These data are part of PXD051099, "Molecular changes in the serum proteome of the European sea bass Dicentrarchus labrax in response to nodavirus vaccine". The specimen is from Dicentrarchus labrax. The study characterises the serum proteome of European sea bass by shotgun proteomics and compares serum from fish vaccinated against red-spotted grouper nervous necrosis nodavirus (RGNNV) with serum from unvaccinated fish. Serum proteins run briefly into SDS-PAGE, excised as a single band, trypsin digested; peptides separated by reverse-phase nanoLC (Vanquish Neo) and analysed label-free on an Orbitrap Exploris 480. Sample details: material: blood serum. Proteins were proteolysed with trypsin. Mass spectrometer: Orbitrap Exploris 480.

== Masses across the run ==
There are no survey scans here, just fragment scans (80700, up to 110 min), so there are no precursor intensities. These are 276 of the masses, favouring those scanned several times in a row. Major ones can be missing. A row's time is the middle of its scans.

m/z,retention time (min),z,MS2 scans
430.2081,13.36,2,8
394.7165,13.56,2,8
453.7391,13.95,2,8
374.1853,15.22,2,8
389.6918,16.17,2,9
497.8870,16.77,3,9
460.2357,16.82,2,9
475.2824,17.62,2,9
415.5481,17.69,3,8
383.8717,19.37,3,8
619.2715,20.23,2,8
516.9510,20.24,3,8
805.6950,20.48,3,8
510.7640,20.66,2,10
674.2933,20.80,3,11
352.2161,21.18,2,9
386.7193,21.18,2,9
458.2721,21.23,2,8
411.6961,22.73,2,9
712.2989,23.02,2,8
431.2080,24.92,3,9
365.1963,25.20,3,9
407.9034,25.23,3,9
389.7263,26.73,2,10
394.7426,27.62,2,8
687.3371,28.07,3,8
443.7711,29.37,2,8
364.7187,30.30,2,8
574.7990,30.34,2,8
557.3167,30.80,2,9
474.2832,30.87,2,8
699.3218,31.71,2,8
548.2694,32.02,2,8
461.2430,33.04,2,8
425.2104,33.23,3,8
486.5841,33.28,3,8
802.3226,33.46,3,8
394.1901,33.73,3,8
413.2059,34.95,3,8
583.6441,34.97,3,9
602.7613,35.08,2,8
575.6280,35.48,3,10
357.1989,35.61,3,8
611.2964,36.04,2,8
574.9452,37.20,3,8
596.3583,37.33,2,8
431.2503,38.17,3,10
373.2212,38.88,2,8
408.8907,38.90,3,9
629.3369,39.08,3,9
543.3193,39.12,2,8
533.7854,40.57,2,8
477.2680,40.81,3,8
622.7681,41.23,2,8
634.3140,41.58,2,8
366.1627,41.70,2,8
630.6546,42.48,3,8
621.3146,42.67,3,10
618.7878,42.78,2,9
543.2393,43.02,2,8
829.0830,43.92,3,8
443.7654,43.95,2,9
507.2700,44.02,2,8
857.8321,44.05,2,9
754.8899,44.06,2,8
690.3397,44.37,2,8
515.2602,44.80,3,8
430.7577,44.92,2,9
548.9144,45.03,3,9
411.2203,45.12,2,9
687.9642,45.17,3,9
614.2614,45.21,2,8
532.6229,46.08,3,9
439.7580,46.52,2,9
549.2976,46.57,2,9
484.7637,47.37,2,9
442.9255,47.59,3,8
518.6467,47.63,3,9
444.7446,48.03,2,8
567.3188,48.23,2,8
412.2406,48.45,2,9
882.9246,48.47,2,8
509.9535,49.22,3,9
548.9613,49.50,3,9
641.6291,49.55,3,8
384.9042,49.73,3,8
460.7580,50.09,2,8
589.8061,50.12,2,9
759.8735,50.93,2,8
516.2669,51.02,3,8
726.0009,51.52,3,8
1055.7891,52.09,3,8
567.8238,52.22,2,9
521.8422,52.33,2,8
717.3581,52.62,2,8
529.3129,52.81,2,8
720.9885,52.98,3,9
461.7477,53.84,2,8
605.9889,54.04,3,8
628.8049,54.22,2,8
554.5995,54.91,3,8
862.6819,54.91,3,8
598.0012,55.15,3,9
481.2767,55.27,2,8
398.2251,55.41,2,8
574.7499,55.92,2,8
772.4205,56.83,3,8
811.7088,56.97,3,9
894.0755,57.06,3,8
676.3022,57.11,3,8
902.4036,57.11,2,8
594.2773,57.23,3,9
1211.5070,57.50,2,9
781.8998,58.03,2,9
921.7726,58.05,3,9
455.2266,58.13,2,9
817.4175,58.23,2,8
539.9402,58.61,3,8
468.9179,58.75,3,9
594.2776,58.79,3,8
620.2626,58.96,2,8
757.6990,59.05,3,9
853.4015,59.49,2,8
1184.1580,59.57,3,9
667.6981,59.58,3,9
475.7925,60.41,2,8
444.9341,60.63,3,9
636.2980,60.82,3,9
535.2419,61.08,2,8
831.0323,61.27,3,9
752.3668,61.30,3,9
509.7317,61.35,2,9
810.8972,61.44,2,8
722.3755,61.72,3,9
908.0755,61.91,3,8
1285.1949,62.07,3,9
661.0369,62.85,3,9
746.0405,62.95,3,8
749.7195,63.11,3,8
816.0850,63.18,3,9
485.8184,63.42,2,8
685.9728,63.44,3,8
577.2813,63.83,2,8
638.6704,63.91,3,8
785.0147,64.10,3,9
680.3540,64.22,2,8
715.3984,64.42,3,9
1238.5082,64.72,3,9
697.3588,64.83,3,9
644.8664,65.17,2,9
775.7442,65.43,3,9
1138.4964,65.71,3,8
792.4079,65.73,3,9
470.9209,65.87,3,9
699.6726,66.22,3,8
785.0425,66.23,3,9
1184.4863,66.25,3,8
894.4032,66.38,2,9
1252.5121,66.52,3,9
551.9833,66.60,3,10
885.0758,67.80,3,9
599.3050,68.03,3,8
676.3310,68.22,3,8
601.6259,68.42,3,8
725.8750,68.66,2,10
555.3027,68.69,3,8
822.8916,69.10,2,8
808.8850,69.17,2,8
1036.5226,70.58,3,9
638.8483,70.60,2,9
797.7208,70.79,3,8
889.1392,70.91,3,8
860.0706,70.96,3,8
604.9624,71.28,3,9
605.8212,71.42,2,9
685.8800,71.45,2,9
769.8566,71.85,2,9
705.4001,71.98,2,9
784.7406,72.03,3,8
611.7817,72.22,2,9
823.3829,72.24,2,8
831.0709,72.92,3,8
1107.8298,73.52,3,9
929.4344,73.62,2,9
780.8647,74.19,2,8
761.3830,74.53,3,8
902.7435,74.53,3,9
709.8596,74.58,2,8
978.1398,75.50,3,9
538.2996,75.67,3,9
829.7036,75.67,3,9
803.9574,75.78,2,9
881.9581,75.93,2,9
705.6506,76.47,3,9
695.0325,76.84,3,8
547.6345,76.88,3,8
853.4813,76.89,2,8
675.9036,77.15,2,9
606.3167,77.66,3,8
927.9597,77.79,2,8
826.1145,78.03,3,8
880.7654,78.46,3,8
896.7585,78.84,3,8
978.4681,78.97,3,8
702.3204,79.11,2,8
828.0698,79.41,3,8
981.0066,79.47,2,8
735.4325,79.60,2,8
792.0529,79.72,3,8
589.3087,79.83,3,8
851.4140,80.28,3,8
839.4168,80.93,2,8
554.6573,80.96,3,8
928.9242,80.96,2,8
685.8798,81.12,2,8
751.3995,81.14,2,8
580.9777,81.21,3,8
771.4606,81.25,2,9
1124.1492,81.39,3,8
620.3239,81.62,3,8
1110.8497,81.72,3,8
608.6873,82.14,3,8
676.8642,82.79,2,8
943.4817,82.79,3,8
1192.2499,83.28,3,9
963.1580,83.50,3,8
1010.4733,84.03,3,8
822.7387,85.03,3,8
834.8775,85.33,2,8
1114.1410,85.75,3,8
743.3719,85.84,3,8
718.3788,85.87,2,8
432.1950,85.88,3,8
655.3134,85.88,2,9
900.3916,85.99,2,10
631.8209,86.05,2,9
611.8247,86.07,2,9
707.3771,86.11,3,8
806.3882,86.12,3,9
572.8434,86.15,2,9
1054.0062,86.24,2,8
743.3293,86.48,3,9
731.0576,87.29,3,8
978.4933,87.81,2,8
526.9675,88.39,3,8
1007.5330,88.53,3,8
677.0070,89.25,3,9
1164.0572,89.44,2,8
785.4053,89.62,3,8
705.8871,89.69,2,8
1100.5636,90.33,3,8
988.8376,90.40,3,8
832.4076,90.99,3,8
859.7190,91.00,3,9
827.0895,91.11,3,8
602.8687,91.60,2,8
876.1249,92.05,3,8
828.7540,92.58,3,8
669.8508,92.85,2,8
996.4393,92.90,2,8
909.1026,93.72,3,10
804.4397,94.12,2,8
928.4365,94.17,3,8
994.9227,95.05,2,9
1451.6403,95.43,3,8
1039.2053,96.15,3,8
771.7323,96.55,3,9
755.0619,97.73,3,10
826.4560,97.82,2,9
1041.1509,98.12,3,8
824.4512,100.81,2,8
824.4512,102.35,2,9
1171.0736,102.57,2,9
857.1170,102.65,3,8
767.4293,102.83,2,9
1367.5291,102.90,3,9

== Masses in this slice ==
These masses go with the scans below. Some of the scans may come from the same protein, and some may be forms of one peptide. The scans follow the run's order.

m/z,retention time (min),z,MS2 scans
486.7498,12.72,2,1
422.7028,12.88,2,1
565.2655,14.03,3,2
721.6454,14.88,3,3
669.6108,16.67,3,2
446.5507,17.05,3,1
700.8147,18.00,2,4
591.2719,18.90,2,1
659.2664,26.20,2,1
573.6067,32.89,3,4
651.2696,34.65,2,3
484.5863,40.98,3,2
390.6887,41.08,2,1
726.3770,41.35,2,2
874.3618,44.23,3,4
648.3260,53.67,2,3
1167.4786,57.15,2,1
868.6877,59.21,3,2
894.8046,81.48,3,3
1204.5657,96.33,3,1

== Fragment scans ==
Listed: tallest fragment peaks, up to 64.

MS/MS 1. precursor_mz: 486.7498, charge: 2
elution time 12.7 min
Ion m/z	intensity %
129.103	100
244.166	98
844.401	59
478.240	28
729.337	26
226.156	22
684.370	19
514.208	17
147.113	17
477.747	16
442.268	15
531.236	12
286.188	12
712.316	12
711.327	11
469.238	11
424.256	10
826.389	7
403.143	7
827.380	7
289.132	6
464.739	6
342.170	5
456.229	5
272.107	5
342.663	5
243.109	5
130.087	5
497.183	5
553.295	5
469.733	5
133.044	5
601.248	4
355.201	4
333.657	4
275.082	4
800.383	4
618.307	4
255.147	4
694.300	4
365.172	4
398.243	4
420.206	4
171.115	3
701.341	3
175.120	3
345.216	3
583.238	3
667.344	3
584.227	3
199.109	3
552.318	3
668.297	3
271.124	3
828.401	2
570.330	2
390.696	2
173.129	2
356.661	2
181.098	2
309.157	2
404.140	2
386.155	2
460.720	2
Assignments: 147.11 y1; 244.17 y2; 345.22 y3; 442.27 y4; 570.33 y5; 684.37 y6; 844.40 y7; 289.13 b2; 531.24 b4; 729.34 b6; 365.17 b6++; 826.39 b7; 129.10 y1-H2O; 130.09 y1-NH3; 226.16 y2-H2O; 424.26 y4-H2O; 552.32 y5-H2O; 553.30 y5-NH3; 667.34 y6-NH3; 827.38 y7-NH3; 271.12 b2-H2O; 272.11 b2-NH3; 514.21 b4-NH3; 711.33 b6-H2O; 712.32 b6-NH3; 356.66 b6-NH3++; 701.34 a6; 477.75 precursor-H2O++; 478.24 precursor-NH3++; 171.12 int(PT-CO); 181.10 int(PT-H2O); 199.11 int(PT); 243.11 int(NQ); 275.08 int(C(cam)N); 403.14 int(C(cam)NQ); 133.04 imm. C(cam)
Match: KC(cam)NQPTPK
Confidence: 0.99
Next best: none close
Protein: Properdin (A0A8P4KNM1)

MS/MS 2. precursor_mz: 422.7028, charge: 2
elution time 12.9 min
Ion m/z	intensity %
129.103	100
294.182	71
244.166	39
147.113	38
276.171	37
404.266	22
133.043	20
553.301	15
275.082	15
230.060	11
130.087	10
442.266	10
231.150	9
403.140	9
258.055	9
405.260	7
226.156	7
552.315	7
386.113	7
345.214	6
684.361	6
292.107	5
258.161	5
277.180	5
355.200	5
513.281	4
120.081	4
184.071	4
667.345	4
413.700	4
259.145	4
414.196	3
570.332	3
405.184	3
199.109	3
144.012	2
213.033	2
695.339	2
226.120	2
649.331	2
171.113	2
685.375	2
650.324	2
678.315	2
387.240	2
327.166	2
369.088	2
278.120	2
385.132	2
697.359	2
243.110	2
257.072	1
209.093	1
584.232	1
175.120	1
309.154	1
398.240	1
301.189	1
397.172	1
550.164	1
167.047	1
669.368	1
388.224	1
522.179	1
Compared with scan 1, this peptide measures about 128.09 Da lighter. The peaks in common include scan 1's y1, y2, y3, y4 and y5. Shifted by that mass: scan 1's b4 to 403.14 (b3 here).
Assignments: 147.11 y1; 244.17 y2; 345.21 y3; 442.27 y4; 570.33 y5; 275.08 b2; 403.14 b3; 129.10 y1-H2O; 130.09 y1-NH3; 226.16 y2-H2O; 552.32 y5-H2O; 553.30 y5-NH3; 667.35 y6-NH3; 257.07 b2-H2O; 258.06 b2-NH3; 385.13 b3-H2O; 386.11 b3-NH3; 133.04 a1; 413.70 precursor-H2O++; 309.15 int(QPT-H2O); 327.17 int(QPT)
Match: C(cam)NQPTPK
Confidence: 0.99
Next best: none close
Protein: Properdin (A0A8P4KNM1)

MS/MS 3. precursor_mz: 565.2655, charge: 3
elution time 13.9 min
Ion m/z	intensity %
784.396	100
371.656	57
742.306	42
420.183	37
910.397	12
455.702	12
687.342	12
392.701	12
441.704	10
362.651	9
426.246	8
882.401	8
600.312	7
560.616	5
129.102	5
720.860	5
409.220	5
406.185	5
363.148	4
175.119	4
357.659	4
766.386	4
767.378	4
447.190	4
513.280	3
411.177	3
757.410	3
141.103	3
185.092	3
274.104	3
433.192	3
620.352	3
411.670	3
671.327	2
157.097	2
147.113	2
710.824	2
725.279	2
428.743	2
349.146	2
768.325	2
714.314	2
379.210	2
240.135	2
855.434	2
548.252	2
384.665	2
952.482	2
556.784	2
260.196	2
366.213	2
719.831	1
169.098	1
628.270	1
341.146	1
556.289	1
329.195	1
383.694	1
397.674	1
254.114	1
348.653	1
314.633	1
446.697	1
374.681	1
Assignments: 175.12 y1; 329.20 y3; 426.25 y4; 513.28 y5; 600.31 y6; 687.34 y7; 784.40 y8; 392.70 y8++; 855.43 y9; 952.48 y10; 314.63 b5++; 742.31 b6; 371.66 b6++; 420.18 b7++; 910.40 b8; 455.70 b8++; 409.22 y4-NH3; 766.39 y8-H2O; 383.69 y8-H2O++; 725.28 b6-NH3; 362.65 b6-H2O++; 411.18 b7-H2O++; 411.67 b7-NH3++; 446.70 b8-H2O++; 447.19 b8-NH3++; 714.31 a6; 882.40 a8; 141.10 int(PA-CO); 157.10 int(PS-CO); 169.10 int(PA); 185.09 int(PS)
Match: HRSC(cam)SNPAPSSSPPGR
Confidence: 0.99
Next best: none close
Protein: Properdin (A0A8P4KNM1)

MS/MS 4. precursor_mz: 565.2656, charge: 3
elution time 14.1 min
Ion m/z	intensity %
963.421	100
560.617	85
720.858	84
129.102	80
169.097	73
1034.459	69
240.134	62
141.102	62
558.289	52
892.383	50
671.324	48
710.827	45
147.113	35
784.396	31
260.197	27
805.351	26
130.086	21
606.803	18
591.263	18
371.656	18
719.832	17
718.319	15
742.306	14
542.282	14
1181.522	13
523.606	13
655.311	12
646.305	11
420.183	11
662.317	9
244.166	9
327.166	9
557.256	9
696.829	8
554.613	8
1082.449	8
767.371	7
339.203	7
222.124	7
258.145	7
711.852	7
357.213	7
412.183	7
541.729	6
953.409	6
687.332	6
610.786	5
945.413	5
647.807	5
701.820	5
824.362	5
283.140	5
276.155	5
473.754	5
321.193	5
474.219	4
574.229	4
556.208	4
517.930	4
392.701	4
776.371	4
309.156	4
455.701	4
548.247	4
Same precursor as scan 3 and at about the same time. Recurring here: scan 3's b6, b6++, b7++, b8++, y8 and y8++.
Assignments: 784.40 y8; 392.70 y8++; 742.31 b6; 371.66 b6++; 420.18 b7++; 455.70 b8++; 1181.52 b11; 591.26 b11++; 767.37 y8-NH3; 276.16 b2-H2O; 892.38 b8-H2O
Match: HRSC(cam)SNPAPSSSPPGR
Confidence: 0.90
Next best: none close
Protein: Properdin (A0A8P4KNM1)

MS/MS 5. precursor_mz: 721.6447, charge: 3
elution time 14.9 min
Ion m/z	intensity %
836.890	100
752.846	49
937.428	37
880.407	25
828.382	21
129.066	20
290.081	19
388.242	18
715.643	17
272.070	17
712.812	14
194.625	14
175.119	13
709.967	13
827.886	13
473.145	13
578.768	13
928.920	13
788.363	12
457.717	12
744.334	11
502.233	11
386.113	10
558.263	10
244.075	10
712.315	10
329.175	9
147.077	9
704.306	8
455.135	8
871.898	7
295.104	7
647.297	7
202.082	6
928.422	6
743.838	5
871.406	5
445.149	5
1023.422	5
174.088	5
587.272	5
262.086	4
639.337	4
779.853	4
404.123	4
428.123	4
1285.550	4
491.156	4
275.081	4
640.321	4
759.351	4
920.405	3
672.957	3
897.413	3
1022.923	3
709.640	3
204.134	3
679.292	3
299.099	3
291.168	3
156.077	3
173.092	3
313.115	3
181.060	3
Assignments: 175.12 y1; 388.24 y3; 194.63 y3++; 329.18 y6++; 457.72 y8++; 578.77 y11++; 647.30 y12++; 752.85 y14++; 788.36 y15++; 836.89 y16++; 880.41 y17++; 587.27 y17+++; 937.43 y18++; 290.08 b2; 404.12 b3; 491.16 b4; 639.34 y6-H2O; 640.32 y6-NH3; 743.84 y14-H2O++; 744.33 y14-NH3++; 779.85 y15-NH3++; 827.89 y16-H2O++; 828.38 y16-NH3++; 871.41 y17-H2O++; 871.90 y17-NH3++; 928.42 y18-H2O++; 928.92 y18-NH3++; 272.07 b2-H2O; 386.11 b3-H2O; 473.15 b4-H2O; 262.09 a2; 715.64 precursor-H2O+++; 174.09 int(NS-CO); 202.08 int(NS); 275.08 int(C(cam)N)
Match: EC(cam)NSPAPNHGGQPC(cam)PGDGRR
Confidence: 0.99
Next best: none close
Protein: Properdin (A0A8P4KNM1)

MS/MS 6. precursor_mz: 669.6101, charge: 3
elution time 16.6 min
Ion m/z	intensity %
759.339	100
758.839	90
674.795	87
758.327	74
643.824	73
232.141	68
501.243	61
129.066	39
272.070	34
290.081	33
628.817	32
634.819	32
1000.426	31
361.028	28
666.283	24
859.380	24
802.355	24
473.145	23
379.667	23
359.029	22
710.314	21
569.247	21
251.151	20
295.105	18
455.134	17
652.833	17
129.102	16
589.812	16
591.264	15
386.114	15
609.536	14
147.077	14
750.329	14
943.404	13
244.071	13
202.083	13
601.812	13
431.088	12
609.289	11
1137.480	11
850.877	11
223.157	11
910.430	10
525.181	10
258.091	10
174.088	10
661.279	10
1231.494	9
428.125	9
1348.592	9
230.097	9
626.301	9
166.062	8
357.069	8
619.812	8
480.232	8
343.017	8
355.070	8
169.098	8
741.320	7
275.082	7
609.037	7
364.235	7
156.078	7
Relative to scan 5, this peptide measures about 156.10 Da lighter. Shared peaks include scan 5's b2. Moved by the same mass, divided by the ion's charge: that scan's y3 to 232.14 (y2 here), y8++ to 379.67 (y7++ here), y12++ to 569.25 (y11++ here), y14++ to 674.80 (y13++ here), y15++ to 710.31 (y14++ here).
Assignments: 232.14 y2; 174.09 y3++; 501.24 y5; 661.28 y6; 758.33 y7; 379.67 y7++; 943.40 y9; 1000.43 y10; 1137.48 y11; 569.25 y11++; 1348.59 y13; 674.80 y13++; 710.31 y14++; 758.84 y15++; 802.36 y16++; 859.38 y17++; 290.08 b2; 666.28 y13-NH3++; 750.33 y15-NH3++; 272.07 b2-H2O; 386.11 b3-H2O; 473.15 b4-H2O; 1231.49 b12-H2O; 169.10 int(PA); 202.08 int(NS); 230.10 int(PC(cam)-CO); 258.09 int(PC(cam)); 275.08 int(C(cam)N); 591.26 int(PNHGGQ); 759.34 y15++ isotope
Match: EC(cam)NSPAPNHGGQPC(cam)PGDGR
Confidence: 0.99
Next best: none close
Protein: Properdin (A0A8P4KNM1)

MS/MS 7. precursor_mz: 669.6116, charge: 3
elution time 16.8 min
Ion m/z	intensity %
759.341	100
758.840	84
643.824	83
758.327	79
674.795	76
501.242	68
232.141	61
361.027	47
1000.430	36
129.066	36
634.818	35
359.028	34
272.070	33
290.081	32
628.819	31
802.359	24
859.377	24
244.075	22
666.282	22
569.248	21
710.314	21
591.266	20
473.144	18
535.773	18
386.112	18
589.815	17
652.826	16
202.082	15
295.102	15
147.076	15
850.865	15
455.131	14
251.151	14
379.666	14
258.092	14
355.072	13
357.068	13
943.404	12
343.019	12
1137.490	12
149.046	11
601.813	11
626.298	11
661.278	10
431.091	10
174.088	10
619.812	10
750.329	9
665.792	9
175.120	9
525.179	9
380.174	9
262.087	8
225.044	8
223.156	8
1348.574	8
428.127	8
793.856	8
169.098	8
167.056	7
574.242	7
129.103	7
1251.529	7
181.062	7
Same precursor as scan 6 and at about the same time. The peaks in common include scan 6's y11, y11++, y13, y13++, y14++, y15++, y16++ and y17++.
Assignments: 175.12 y1; 232.14 y2; 174.09 y3++; 501.24 y5; 661.28 y6; 758.33 y7; 379.67 y7++; 943.40 y9; 1000.43 y10; 1137.49 y11; 569.25 y11++; 1251.53 y12; 1348.57 y13; 674.80 y13++; 710.31 y14++; 758.84 y15++; 802.36 y16++; 859.38 y17++; 290.08 b2; 665.79 y13-H2O++; 666.28 y13-NH3++; 750.33 y15-NH3++; 850.87 y17-NH3++; 272.07 b2-H2O; 386.11 b3-H2O; 473.14 b4-H2O; 262.09 a2; 169.10 int(PA); 202.08 int(NS); 258.09 int(PC(cam)); 591.27 int(PNHGGQ); 759.34 y15++ isotope
Match: EC(cam)NSPAPNHGGQPC(cam)PGDGR
Confidence: 0.99
Next best: none close
Protein: Properdin (A0A8P4KNM1)

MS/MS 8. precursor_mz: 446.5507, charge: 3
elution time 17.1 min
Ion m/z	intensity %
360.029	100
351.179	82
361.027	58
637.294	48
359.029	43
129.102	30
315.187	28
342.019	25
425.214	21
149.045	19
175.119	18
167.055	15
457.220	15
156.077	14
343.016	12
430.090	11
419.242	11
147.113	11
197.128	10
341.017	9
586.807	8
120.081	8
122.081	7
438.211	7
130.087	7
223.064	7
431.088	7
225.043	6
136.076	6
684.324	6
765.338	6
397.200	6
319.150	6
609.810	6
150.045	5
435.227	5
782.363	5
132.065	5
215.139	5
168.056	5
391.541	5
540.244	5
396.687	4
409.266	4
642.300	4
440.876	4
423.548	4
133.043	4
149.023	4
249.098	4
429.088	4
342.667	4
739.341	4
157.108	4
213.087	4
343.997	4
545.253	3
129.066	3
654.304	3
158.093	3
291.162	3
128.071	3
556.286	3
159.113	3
Assignments: 175.12 y1; 425.21 y3; 540.24 y4; 637.29 y5; 319.15 y5++; 157.11 b2++; 351.18 b5++; 457.22 b7++; 158.09 y1-NH3; 409.27 b3-NH3; 684.32 b5-NH3; 342.67 b5-NH3++; 440.88 precursor-NH3+++; 545.25 int(RIC(cam)D); 133.04 imm. C(cam); 136.08 imm. Y
Match: RRIC(cam)DPDYSR
Confidence: 0.99
Next best: none close
Protein: Properdin (A0A8P4KNM1)

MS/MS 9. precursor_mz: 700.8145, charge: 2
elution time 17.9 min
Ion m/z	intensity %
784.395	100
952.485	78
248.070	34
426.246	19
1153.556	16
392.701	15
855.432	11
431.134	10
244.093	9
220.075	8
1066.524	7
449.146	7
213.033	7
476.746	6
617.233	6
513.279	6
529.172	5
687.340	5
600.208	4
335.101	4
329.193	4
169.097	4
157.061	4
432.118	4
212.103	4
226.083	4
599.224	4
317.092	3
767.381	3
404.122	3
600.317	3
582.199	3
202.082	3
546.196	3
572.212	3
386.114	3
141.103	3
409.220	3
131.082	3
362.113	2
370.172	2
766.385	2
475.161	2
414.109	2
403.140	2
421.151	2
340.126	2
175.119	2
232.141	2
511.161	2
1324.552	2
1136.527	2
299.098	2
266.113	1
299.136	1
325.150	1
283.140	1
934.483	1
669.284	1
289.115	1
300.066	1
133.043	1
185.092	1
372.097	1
Compared with scan 3, this peptide measures about 293.16 Da lighter. Shared peaks include scan 3's y4, y5, y6, y7, y8, y8++, y9 and y10. Shifted by that mass: scan 3's b6 to 449.15 (b4 here), b8 to 617.23 (b6 here).
Assignments: 175.12 y1; 232.14 y2; 329.19 y3; 426.25 y4; 513.28 y5; 600.32 y6; 687.34 y7; 784.40 y8; 392.70 y8++; 855.43 y9; 952.49 y10; 476.75 y10++; 1066.52 y11; 1153.56 y12; 248.07 b2; 335.10 b3; 449.15 b4; 546.20 b5; 617.23 b6; 409.22 y4-NH3; 766.39 y8-H2O; 934.48 y10-H2O; 1136.53 y12-NH3; 317.09 b3-H2O; 431.13 b4-H2O; 432.12 b4-NH3; 529.17 b5-NH3; 599.22 b6-H2O; 600.21 b6-NH3; 220.08 a2; 421.15 a4; 141.10 int(PA-CO); 169.10 int(PA); 185.09 int(PS); 202.08 int(SN); 212.10 int(NP); 283.14 int(NPA); 299.14 int(SNP); 362.11 int(C(cam)SN); 370.17 int(SNPA); 133.04 imm. C(cam)
Match: SC(cam)SNPAPSSSPPGR
Confidence: 0.99
Next best: none close
Protein: Properdin (A0A8P4KNM1)

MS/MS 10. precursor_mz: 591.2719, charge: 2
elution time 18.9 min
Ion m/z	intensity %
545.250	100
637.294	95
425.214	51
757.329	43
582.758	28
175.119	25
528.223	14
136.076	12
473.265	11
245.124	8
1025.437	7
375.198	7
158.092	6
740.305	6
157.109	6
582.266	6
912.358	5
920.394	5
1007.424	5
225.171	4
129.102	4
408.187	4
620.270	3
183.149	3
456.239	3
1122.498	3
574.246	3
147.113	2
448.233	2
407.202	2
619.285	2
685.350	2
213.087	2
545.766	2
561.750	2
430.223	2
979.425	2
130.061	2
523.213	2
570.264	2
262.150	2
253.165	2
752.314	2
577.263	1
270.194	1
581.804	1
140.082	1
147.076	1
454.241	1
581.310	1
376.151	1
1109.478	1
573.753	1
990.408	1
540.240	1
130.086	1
Relative to scan 8, this peptide measures about 156.10 Da lighter. Shared peaks include scan 8's y1, y3, y4 and y5.
Assignments: 175.12 y1; 262.15 y2; 425.21 y3; 540.24 y4; 637.29 y5; 752.31 y6; 912.36 y7; 1025.44 y8; 270.19 b2; 430.22 b3; 545.25 b4; 757.33 b6; 920.39 b7; 1007.42 b8; 157.11 y1-H2O; 158.09 y1-NH3; 245.12 y2-NH3; 407.20 y3-H2O; 408.19 y3-NH3; 523.21 y4-NH3; 619.29 y5-H2O; 620.27 y5-NH3; 253.17 b2-NH3; 528.22 b4-NH3; 740.31 b6-NH3; 979.43 a8; 582.27 precursor-H2O++; 582.76 precursor-NH3++; 213.09 int(DP); 376.15 int(PDY); 136.08 imm. Y
Match: RIC(cam)DPDYSR
Confidence: 0.99
Next best: none close
Protein: Properdin (A0A8P4KNM1)

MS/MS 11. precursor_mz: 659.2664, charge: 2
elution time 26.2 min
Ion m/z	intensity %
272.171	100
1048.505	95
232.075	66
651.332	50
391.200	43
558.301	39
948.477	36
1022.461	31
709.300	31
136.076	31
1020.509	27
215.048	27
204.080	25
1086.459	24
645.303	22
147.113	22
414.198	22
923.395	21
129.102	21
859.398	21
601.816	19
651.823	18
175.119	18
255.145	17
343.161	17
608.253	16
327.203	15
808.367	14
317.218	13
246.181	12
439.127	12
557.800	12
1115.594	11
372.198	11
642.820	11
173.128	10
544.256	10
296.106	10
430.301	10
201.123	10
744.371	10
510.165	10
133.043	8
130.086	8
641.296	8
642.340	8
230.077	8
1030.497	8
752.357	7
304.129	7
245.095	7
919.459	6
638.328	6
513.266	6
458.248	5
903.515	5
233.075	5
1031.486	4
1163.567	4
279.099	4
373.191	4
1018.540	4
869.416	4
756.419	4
Assignments: 147.11 y1; 391.20 y3; 608.25 y5; 709.30 y6; 808.37 y7; 923.40 y8; 1086.46 y9; 232.08 b2; 510.17 b4; 129.10 y1-H2O; 130.09 y1-NH3; 327.20 y3-CH4SO; 373.19 y3-H2O; 544.26 y5-CH4SO; 645.30 y6-CH4SO; 744.37 y7-CH4SO; 859.40 y8-CH4SO; 1022.46 y9-CH4SO; 204.08 a2; 439.13 int(C(cam)YD); 133.04 imm. C(cam); 136.08 imm. Y
Match: AC(cam)YDVTGC(cam)PM(ox)K
Confidence: 0.99
Next best: none close
Protein: Properdin (A0A8P4KNM1)

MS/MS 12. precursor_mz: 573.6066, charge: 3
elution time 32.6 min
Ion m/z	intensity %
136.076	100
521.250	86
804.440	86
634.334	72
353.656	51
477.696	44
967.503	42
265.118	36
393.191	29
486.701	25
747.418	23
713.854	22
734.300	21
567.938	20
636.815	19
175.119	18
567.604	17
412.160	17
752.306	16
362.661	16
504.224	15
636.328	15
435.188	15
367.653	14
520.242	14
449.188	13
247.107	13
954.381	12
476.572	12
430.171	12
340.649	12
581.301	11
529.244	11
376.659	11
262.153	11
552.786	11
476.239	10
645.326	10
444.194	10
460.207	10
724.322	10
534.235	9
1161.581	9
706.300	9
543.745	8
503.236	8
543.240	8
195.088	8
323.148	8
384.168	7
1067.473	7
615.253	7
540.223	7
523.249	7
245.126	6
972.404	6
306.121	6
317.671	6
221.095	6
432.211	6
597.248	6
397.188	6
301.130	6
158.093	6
Assignments: no assignments
Match: unidentified

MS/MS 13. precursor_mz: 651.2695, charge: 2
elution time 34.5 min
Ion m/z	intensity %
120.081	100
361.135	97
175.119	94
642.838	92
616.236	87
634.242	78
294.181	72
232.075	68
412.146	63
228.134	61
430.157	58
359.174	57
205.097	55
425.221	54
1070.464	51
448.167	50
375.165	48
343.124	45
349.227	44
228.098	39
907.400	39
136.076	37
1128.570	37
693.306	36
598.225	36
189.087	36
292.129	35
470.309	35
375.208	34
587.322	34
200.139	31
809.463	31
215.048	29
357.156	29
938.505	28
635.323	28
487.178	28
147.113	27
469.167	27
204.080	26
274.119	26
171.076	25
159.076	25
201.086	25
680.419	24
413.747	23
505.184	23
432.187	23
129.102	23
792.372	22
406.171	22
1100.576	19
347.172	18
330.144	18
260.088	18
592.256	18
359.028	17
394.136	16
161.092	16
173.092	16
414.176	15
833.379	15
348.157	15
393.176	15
Compared with scan 11, this peptide measures about 15.99 Da lighter. Shared peaks include that scan's b2 and y1. Moved by the same mass: scan 11's y3 to 375.21, y5 to 592.26, y6 to 693.31, y7 to 792.37, y8 to 907.40.
Assignments: 147.11 y1; 375.21 y3; 592.26 y5; 693.31 y6; 792.37 y7; 907.40 y8; 1070.46 y9; 232.08 b2; 129.10 y1-H2O; 204.08 a2; 136.08 imm. Y
Match: AC(cam)YDVTGC(cam)PMK
Confidence: 0.90
Next best: none close
Protein: Properdin (A0A8P4KNM1)

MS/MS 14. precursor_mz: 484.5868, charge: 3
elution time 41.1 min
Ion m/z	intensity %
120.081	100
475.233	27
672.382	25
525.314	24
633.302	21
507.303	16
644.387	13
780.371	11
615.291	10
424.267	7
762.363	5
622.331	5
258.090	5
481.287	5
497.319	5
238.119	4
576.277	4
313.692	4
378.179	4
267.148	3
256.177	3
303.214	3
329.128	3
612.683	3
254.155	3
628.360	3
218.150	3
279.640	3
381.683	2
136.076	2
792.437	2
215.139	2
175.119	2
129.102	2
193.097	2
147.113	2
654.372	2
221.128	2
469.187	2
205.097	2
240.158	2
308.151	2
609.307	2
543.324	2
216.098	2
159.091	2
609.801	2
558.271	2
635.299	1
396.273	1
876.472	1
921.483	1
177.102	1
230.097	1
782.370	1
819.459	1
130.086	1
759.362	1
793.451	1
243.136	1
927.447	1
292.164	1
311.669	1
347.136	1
Assignments: 147.11 y1; 218.15 y2; 378.18 y3; 475.23 y4; 238.12 y4++; 576.28 y5; 633.30 y6; 780.37 y7; 927.45 y8; 256.18 b2; 424.27 b4; 525.31 b5; 672.38 b6; 819.46 b7; 876.47 b8; 129.10 y1-H2O; 130.09 y1-NH3; 558.27 y5-H2O; 279.64 y5-H2O++; 615.29 y6-H2O; 308.15 y6-H2O++; 762.36 y7-H2O; 381.68 y7-H2O++; 120.08 b2-NH3++; 507.30 b5-H2O; 254.16 b5-H2O++; 654.37 b6-H2O; 396.27 a4; 497.32 a5; 644.39 a6; 177.10 int(FG-CO); 205.10 int(FG); 230.10 int(PC(cam)-CO); 258.09 int(PC(cam)); 329.13 int(PC(cam)A)
Match: RVPATFFGTPC(cam)AK
Confidence: 0.99
Next best: none close
Protein: Properdin (A0A8P4KNM1)

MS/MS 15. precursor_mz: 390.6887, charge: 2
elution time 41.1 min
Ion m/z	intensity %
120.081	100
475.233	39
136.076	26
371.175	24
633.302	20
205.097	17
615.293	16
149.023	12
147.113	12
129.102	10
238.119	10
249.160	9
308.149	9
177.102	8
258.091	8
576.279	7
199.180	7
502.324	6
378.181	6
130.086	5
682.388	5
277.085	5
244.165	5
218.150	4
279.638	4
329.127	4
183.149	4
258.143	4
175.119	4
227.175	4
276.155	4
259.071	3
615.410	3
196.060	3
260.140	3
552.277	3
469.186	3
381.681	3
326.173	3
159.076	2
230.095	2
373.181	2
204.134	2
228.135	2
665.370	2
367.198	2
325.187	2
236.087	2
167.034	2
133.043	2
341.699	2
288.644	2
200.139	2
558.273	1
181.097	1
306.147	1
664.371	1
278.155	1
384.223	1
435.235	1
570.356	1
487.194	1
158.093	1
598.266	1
Compared with scan 14, the neutral mass is about 671.38 Da lighter. The peaks in common include that scan's y1, y2, y3, y4, y4++, y5 and y6. Shifted by that mass: that scan's b8 to 205.10 (b2 here).
Assignments: 147.11 y1; 218.15 y2; 378.18 y3; 475.23 y4; 238.12 y4++; 576.28 y5; 288.64 y5++; 633.30 y6; 205.10 b2; 306.15 b3; 129.10 y1-H2O; 130.09 y1-NH3; 200.14 y2-H2O; 558.27 y5-H2O; 279.64 y5-H2O++; 615.29 y6-H2O; 308.15 y6-H2O++; 177.10 a2; 381.68 precursor-H2O++; 159.08 int(GT); 230.10 int(PC(cam)-CO); 258.09 int(PC(cam)); 329.13 int(PC(cam)A); 120.08 imm. F; 133.04 imm. C(cam)
Match: FGTPC(cam)AK
Confidence: 0.99
Next best: none close
Protein: Properdin (A0A8P4KNM1)

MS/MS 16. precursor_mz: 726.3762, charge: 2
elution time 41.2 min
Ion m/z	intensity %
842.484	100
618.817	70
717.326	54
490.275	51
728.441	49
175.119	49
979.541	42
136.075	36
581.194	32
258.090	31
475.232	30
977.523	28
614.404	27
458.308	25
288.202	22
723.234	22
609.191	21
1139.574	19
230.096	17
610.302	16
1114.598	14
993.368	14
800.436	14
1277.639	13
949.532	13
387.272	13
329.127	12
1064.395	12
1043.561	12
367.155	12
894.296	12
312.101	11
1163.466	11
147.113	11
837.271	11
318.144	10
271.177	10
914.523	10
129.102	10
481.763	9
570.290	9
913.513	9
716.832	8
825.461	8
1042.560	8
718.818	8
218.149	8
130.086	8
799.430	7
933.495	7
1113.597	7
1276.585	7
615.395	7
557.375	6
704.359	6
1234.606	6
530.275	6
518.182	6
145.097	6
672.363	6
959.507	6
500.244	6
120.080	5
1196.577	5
The same neutral mass as scan 14, in a different charge state and at about the same time. Shared peaks include that scan's y1, y2 and y4.
Assignments: 147.11 y1; 218.15 y2; 475.23 y4; 1196.58 y11; 977.52 b9; 1234.61 b11; 129.10 y1-H2O; 130.09 y1-NH3; 1277.64 y12-H2O; 959.51 b9-H2O; 949.53 a9; 120.08 imm. F
Match: RVPATFFGTPC(cam)AK
Confidence: 0.90
Next best: none close
Protein: Properdin (A0A8P4KNM1)

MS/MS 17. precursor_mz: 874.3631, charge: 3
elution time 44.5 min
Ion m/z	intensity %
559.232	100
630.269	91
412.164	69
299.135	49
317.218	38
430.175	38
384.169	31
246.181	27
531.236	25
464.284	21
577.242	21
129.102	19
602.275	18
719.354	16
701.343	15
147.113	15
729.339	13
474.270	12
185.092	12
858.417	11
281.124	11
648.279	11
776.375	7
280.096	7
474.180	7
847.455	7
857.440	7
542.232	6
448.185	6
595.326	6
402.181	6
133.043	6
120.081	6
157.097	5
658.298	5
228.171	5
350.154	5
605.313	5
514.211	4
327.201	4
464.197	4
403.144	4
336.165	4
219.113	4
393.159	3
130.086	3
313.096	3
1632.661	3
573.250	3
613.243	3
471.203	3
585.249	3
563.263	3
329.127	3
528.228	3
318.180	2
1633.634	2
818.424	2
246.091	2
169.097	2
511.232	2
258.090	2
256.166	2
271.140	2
Assignments: 280.10 y2; 448.19 y4; 1632.66 b14; 430.18 y4-H2O; 133.04 a1
Match: C(cam)KEGPNC(cam)GEELETQPC(cam)VNAPAC(cam)T
Confidence: 0.60
Next best: none close
Protein: Properdin (A0A8P4KNM1), if the peptide is right

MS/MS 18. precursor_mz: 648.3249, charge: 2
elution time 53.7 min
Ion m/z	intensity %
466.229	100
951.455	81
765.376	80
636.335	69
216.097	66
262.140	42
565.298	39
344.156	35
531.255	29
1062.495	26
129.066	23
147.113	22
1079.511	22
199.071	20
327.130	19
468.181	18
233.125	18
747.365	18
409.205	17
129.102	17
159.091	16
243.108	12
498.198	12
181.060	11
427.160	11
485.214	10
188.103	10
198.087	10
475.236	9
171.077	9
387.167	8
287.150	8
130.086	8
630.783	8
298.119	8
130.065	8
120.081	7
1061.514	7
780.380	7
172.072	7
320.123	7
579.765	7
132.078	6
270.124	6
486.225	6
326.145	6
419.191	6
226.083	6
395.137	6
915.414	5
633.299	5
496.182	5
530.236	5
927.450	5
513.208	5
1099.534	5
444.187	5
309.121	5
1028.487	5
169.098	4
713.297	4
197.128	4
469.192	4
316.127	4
Against scan 14, this peptide measures about 156.10 Da lighter. Recurring here: scan 14's y1, y4, y6, y7 and y8.
Assignments: 147.11 y1; 475.24 y4; 633.30 y6; 780.38 y7; 927.45 y8; 1028.49 y9; 1099.53 y10; 197.13 b2; 129.10 y1-H2O; 130.09 y1-NH3; 120.08 imm. F
Match: VPATFFGTPC(cam)AK
Confidence: 0.90
Next best: none close
Protein: Properdin (A0A8P4KNM1)

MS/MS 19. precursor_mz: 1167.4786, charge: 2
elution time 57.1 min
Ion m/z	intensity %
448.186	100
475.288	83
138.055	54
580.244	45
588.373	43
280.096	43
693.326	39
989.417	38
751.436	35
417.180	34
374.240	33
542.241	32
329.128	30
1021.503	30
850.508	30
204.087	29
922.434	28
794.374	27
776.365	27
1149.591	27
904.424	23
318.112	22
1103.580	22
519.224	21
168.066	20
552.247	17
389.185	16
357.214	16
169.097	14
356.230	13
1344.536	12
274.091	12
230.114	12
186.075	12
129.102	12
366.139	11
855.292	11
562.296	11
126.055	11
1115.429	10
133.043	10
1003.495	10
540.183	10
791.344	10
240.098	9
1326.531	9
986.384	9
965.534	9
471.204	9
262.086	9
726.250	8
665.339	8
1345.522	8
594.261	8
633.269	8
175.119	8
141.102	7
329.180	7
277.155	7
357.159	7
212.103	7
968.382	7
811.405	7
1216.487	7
Assignments: 280.10 y2; 448.19 y4; 519.22 y5; 633.27 y6; 989.42 y9; 986.38 b9; 1115.43 b10; 1216.49 b11; 1344.54 b12; 262.09 y2-H2O; 540.18 b5-H2O; 726.25 b7-H2O; 855.29 b8-H2O; 968.38 b9-H2O; 1326.53 b12-H2O; 329.13 int(PAC(cam)); 357.16 int(PC(cam)V); 471.20 int(PC(cam)VN); 542.24 int(PC(cam)VNA); 133.04 imm. C(cam)
Match: EGPNC(cam)GEELETQPC(cam)VNAPAC(cam)T at M+1
Confidence: 0.90
Next best: none close
Protein: Properdin (A0A8P4KNM1)

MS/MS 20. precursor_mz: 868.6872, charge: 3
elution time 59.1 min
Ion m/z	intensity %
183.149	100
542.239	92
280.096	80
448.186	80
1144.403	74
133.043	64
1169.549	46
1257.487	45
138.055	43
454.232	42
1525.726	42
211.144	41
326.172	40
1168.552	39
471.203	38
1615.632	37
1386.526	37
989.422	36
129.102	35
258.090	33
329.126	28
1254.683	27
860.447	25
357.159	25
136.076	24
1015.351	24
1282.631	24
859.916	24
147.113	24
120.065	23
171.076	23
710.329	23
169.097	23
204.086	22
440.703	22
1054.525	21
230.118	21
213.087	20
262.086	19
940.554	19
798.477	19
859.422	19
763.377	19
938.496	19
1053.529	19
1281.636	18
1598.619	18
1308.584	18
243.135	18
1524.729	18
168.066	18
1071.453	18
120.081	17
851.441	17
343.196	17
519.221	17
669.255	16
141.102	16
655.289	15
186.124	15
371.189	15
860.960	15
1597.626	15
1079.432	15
Assignments: 120.07 y1; 280.10 y2; 448.19 y4; 519.22 y5; 989.42 y9; 1015.35 b9; 1144.40 b10; 1257.49 b11; 1386.53 b12; 1615.63 b14; 262.09 y2-H2O; 1597.63 b14-H2O; 1598.62 b14-NH3; 329.13 int(PAC(cam)); 357.16 int(PC(cam)V); 471.20 int(PC(cam)VN); 542.24 int(PC(cam)VNA); 133.04 imm. C(cam)
Match: C(pyrocam)KEGPNC(cam)GEELETQPC(cam)VNAPAC(cam)T
Confidence: 0.35
Next best: none close
Protein: Properdin (A0A8P4KNM1), if the peptide is right

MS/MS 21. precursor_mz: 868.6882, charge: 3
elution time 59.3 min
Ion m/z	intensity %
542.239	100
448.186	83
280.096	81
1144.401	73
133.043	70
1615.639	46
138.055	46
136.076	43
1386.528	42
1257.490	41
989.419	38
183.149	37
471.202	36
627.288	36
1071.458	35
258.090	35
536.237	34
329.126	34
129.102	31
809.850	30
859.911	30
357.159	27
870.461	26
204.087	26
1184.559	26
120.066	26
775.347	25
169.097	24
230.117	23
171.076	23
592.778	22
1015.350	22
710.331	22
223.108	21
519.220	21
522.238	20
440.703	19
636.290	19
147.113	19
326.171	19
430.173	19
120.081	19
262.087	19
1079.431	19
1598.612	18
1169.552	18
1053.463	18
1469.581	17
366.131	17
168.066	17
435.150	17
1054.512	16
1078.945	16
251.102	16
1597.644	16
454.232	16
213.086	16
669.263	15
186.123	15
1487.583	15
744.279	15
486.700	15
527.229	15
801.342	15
Assignments: 120.07 y1; 280.10 y2; 448.19 y4; 519.22 y5; 989.42 y9; 669.26 b6; 1015.35 b9; 1144.40 b10; 1257.49 b11; 1386.53 b12; 1487.58 b13; 1615.64 b14; 1078.95 b19++; 262.09 y2-H2O; 430.17 y4-H2O; 435.15 b8-NH3++; 1469.58 b13-H2O; 1597.64 b14-H2O; 1598.61 b14-NH3; 329.13 int(PAC(cam)); 357.16 int(PC(cam)V); 471.20 int(PC(cam)VN); 542.24 int(PC(cam)VNA); 133.04 imm. C(cam)
Match: C(pyrocam)KEGPNC(cam)GEELETQPC(cam)VNAPAC(cam)T
Confidence: 0.65
Next best: none close
Protein: Properdin (A0A8P4KNM1), if the peptide is right

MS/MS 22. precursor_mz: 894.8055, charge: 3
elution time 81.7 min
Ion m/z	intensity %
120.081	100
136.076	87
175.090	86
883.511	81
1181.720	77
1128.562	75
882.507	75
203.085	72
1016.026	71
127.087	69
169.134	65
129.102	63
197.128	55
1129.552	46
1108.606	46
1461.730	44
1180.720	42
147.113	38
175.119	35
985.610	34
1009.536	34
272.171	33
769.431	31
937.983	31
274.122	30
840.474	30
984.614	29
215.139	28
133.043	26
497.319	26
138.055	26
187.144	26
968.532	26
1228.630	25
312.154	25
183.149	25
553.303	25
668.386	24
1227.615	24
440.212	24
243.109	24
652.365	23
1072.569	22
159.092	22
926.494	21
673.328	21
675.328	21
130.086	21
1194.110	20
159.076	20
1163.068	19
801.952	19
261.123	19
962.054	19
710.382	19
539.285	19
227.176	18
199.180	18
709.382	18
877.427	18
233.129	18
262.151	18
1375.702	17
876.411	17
Assignments: 175.12 y1; 272.17 y2; 497.32 y4; 668.39 y6; 769.43 y7; 840.47 y8; 968.53 y9; 1128.56 y10; 1227.62 y11; 1461.73 y13; 937.98 y18++; 1016.03 y20++; 1072.57 y21++; 1194.11 y23++; 197.13 b2; 539.29 b5; 652.37 b6; 709.38 b7; 1009.54 b11; 1108.61 b12; 169.13 a2; 312.15 int(PVD); 440.21 int(PVDQ); 553.30 int(PVDQI); 120.08 imm. F; 133.04 imm. C(cam)
Match: VPVDQIGVSGGVISFVC(cam)QATGNPKPR
Confidence: 0.99
Next best: none close
Protein: Ig-like domain-containing protein (A0A8P4JVA3)

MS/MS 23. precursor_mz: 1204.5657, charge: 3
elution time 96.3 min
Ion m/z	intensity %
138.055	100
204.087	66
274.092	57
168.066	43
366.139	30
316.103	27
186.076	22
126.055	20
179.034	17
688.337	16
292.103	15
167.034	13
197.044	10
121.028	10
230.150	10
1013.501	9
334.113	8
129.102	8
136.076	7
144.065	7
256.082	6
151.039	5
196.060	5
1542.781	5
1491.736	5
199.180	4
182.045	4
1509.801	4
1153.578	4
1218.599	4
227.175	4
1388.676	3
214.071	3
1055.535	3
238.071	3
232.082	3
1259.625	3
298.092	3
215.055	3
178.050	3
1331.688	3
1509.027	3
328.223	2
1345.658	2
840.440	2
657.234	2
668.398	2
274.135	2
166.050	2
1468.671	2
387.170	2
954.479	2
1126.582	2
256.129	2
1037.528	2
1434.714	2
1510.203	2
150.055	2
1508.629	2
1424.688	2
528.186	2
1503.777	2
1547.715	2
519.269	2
Assignments: 688.34 y7; 1013.50 y10; 1126.58 y11; 1388.68 y13; 1153.58 y20++; 1259.63 y22++; 274.14 b3; 256.13 b3-H2O; 136.08 imm. Y
Match: TATM(ox)LC(cam)AASGNPDPEITWYKDFLPIDPSASNGR
Confidence: 0.60
Next best: none close
Protein: Ig-like domain-containing protein (A0A8P4JVA3), if the peptide is right

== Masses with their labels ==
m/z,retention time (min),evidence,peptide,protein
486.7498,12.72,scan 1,KC(cam)NQPTPK,Properdin (A0A8P4KNM1)
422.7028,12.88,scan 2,C(cam)NQPTPK,Properdin (A0A8P4KNM1)
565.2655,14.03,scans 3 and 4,HRSC(cam)SNPAPSSSPPGR,Properdin (A0A8P4KNM1)
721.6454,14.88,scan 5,EC(cam)NSPAPNHGGQPC(cam)PGDGRR,Properdin (A0A8P4KNM1)
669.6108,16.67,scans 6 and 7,EC(cam)NSPAPNHGGQPC(cam)PGDGR,Properdin (A0A8P4KNM1)
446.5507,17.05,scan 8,RRIC(cam)DPDYSR,Properdin (A0A8P4KNM1)
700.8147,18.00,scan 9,SC(cam)SNPAPSSSPPGR,Properdin (A0A8P4KNM1)
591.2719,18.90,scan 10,RIC(cam)DPDYSR,Properdin (A0A8P4KNM1)
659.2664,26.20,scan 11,AC(cam)YDVTGC(cam)PM(ox)K,Properdin (A0A8P4KNM1)
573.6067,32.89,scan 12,unlabelled,-
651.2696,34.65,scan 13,AC(cam)YDVTGC(cam)PMK,Properdin (A0A8P4KNM1)
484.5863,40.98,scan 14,RVPATFFGTPC(cam)AK,Properdin (A0A8P4KNM1)
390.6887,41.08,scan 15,FGTPC(cam)AK,Properdin (A0A8P4KNM1)
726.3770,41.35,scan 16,RVPATFFGTPC(cam)AK,Properdin (A0A8P4KNM1)
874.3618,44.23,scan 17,C(cam)KEGPNC(cam)GEELETQPC(cam)VNAPAC(cam)T (uncertain),"Properdin (A0A8P4KNM1), if the peptide is right"
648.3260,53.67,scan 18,VPATFFGTPC(cam)AK,Properdin (A0A8P4KNM1)
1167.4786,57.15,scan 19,EGPNC(cam)GEELETQPC(cam)VNAPAC(cam)T at M+1,Properdin (A0A8P4KNM1)
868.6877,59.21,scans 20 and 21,C(pyrocam)KEGPNC(cam)GEELETQPC(cam)VNAPAC(cam)T (uncertain),"Properdin (A0A8P4KNM1), if the peptide is right"
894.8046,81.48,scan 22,VPVDQIGVSGGVISFVC(cam)QATGNPKPR,Ig-like domain-containing protein (A0A8P4JVA3)
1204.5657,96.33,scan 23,TATM(ox)LC(cam)AASGNPDPEITWYKDFLPIDPSASNGR (uncertain),"Ig-like domain-containing protein (A0A8P4JVA3), if the peptide is right"

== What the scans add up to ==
- Scans 1, 2, 3, 4, 5, 6, 7, 8, 9, 10, 11, 13, 14, 15, 16, 18 and 19: 13 peptides of Properdin (A0A8P4KNM1). These scans cover residues 390-397, 447-462, 509-528, 598-608, 633-642, 651-663 and 666-686 of its 686 residues. Scans 17, 20 and 21 may belong here too.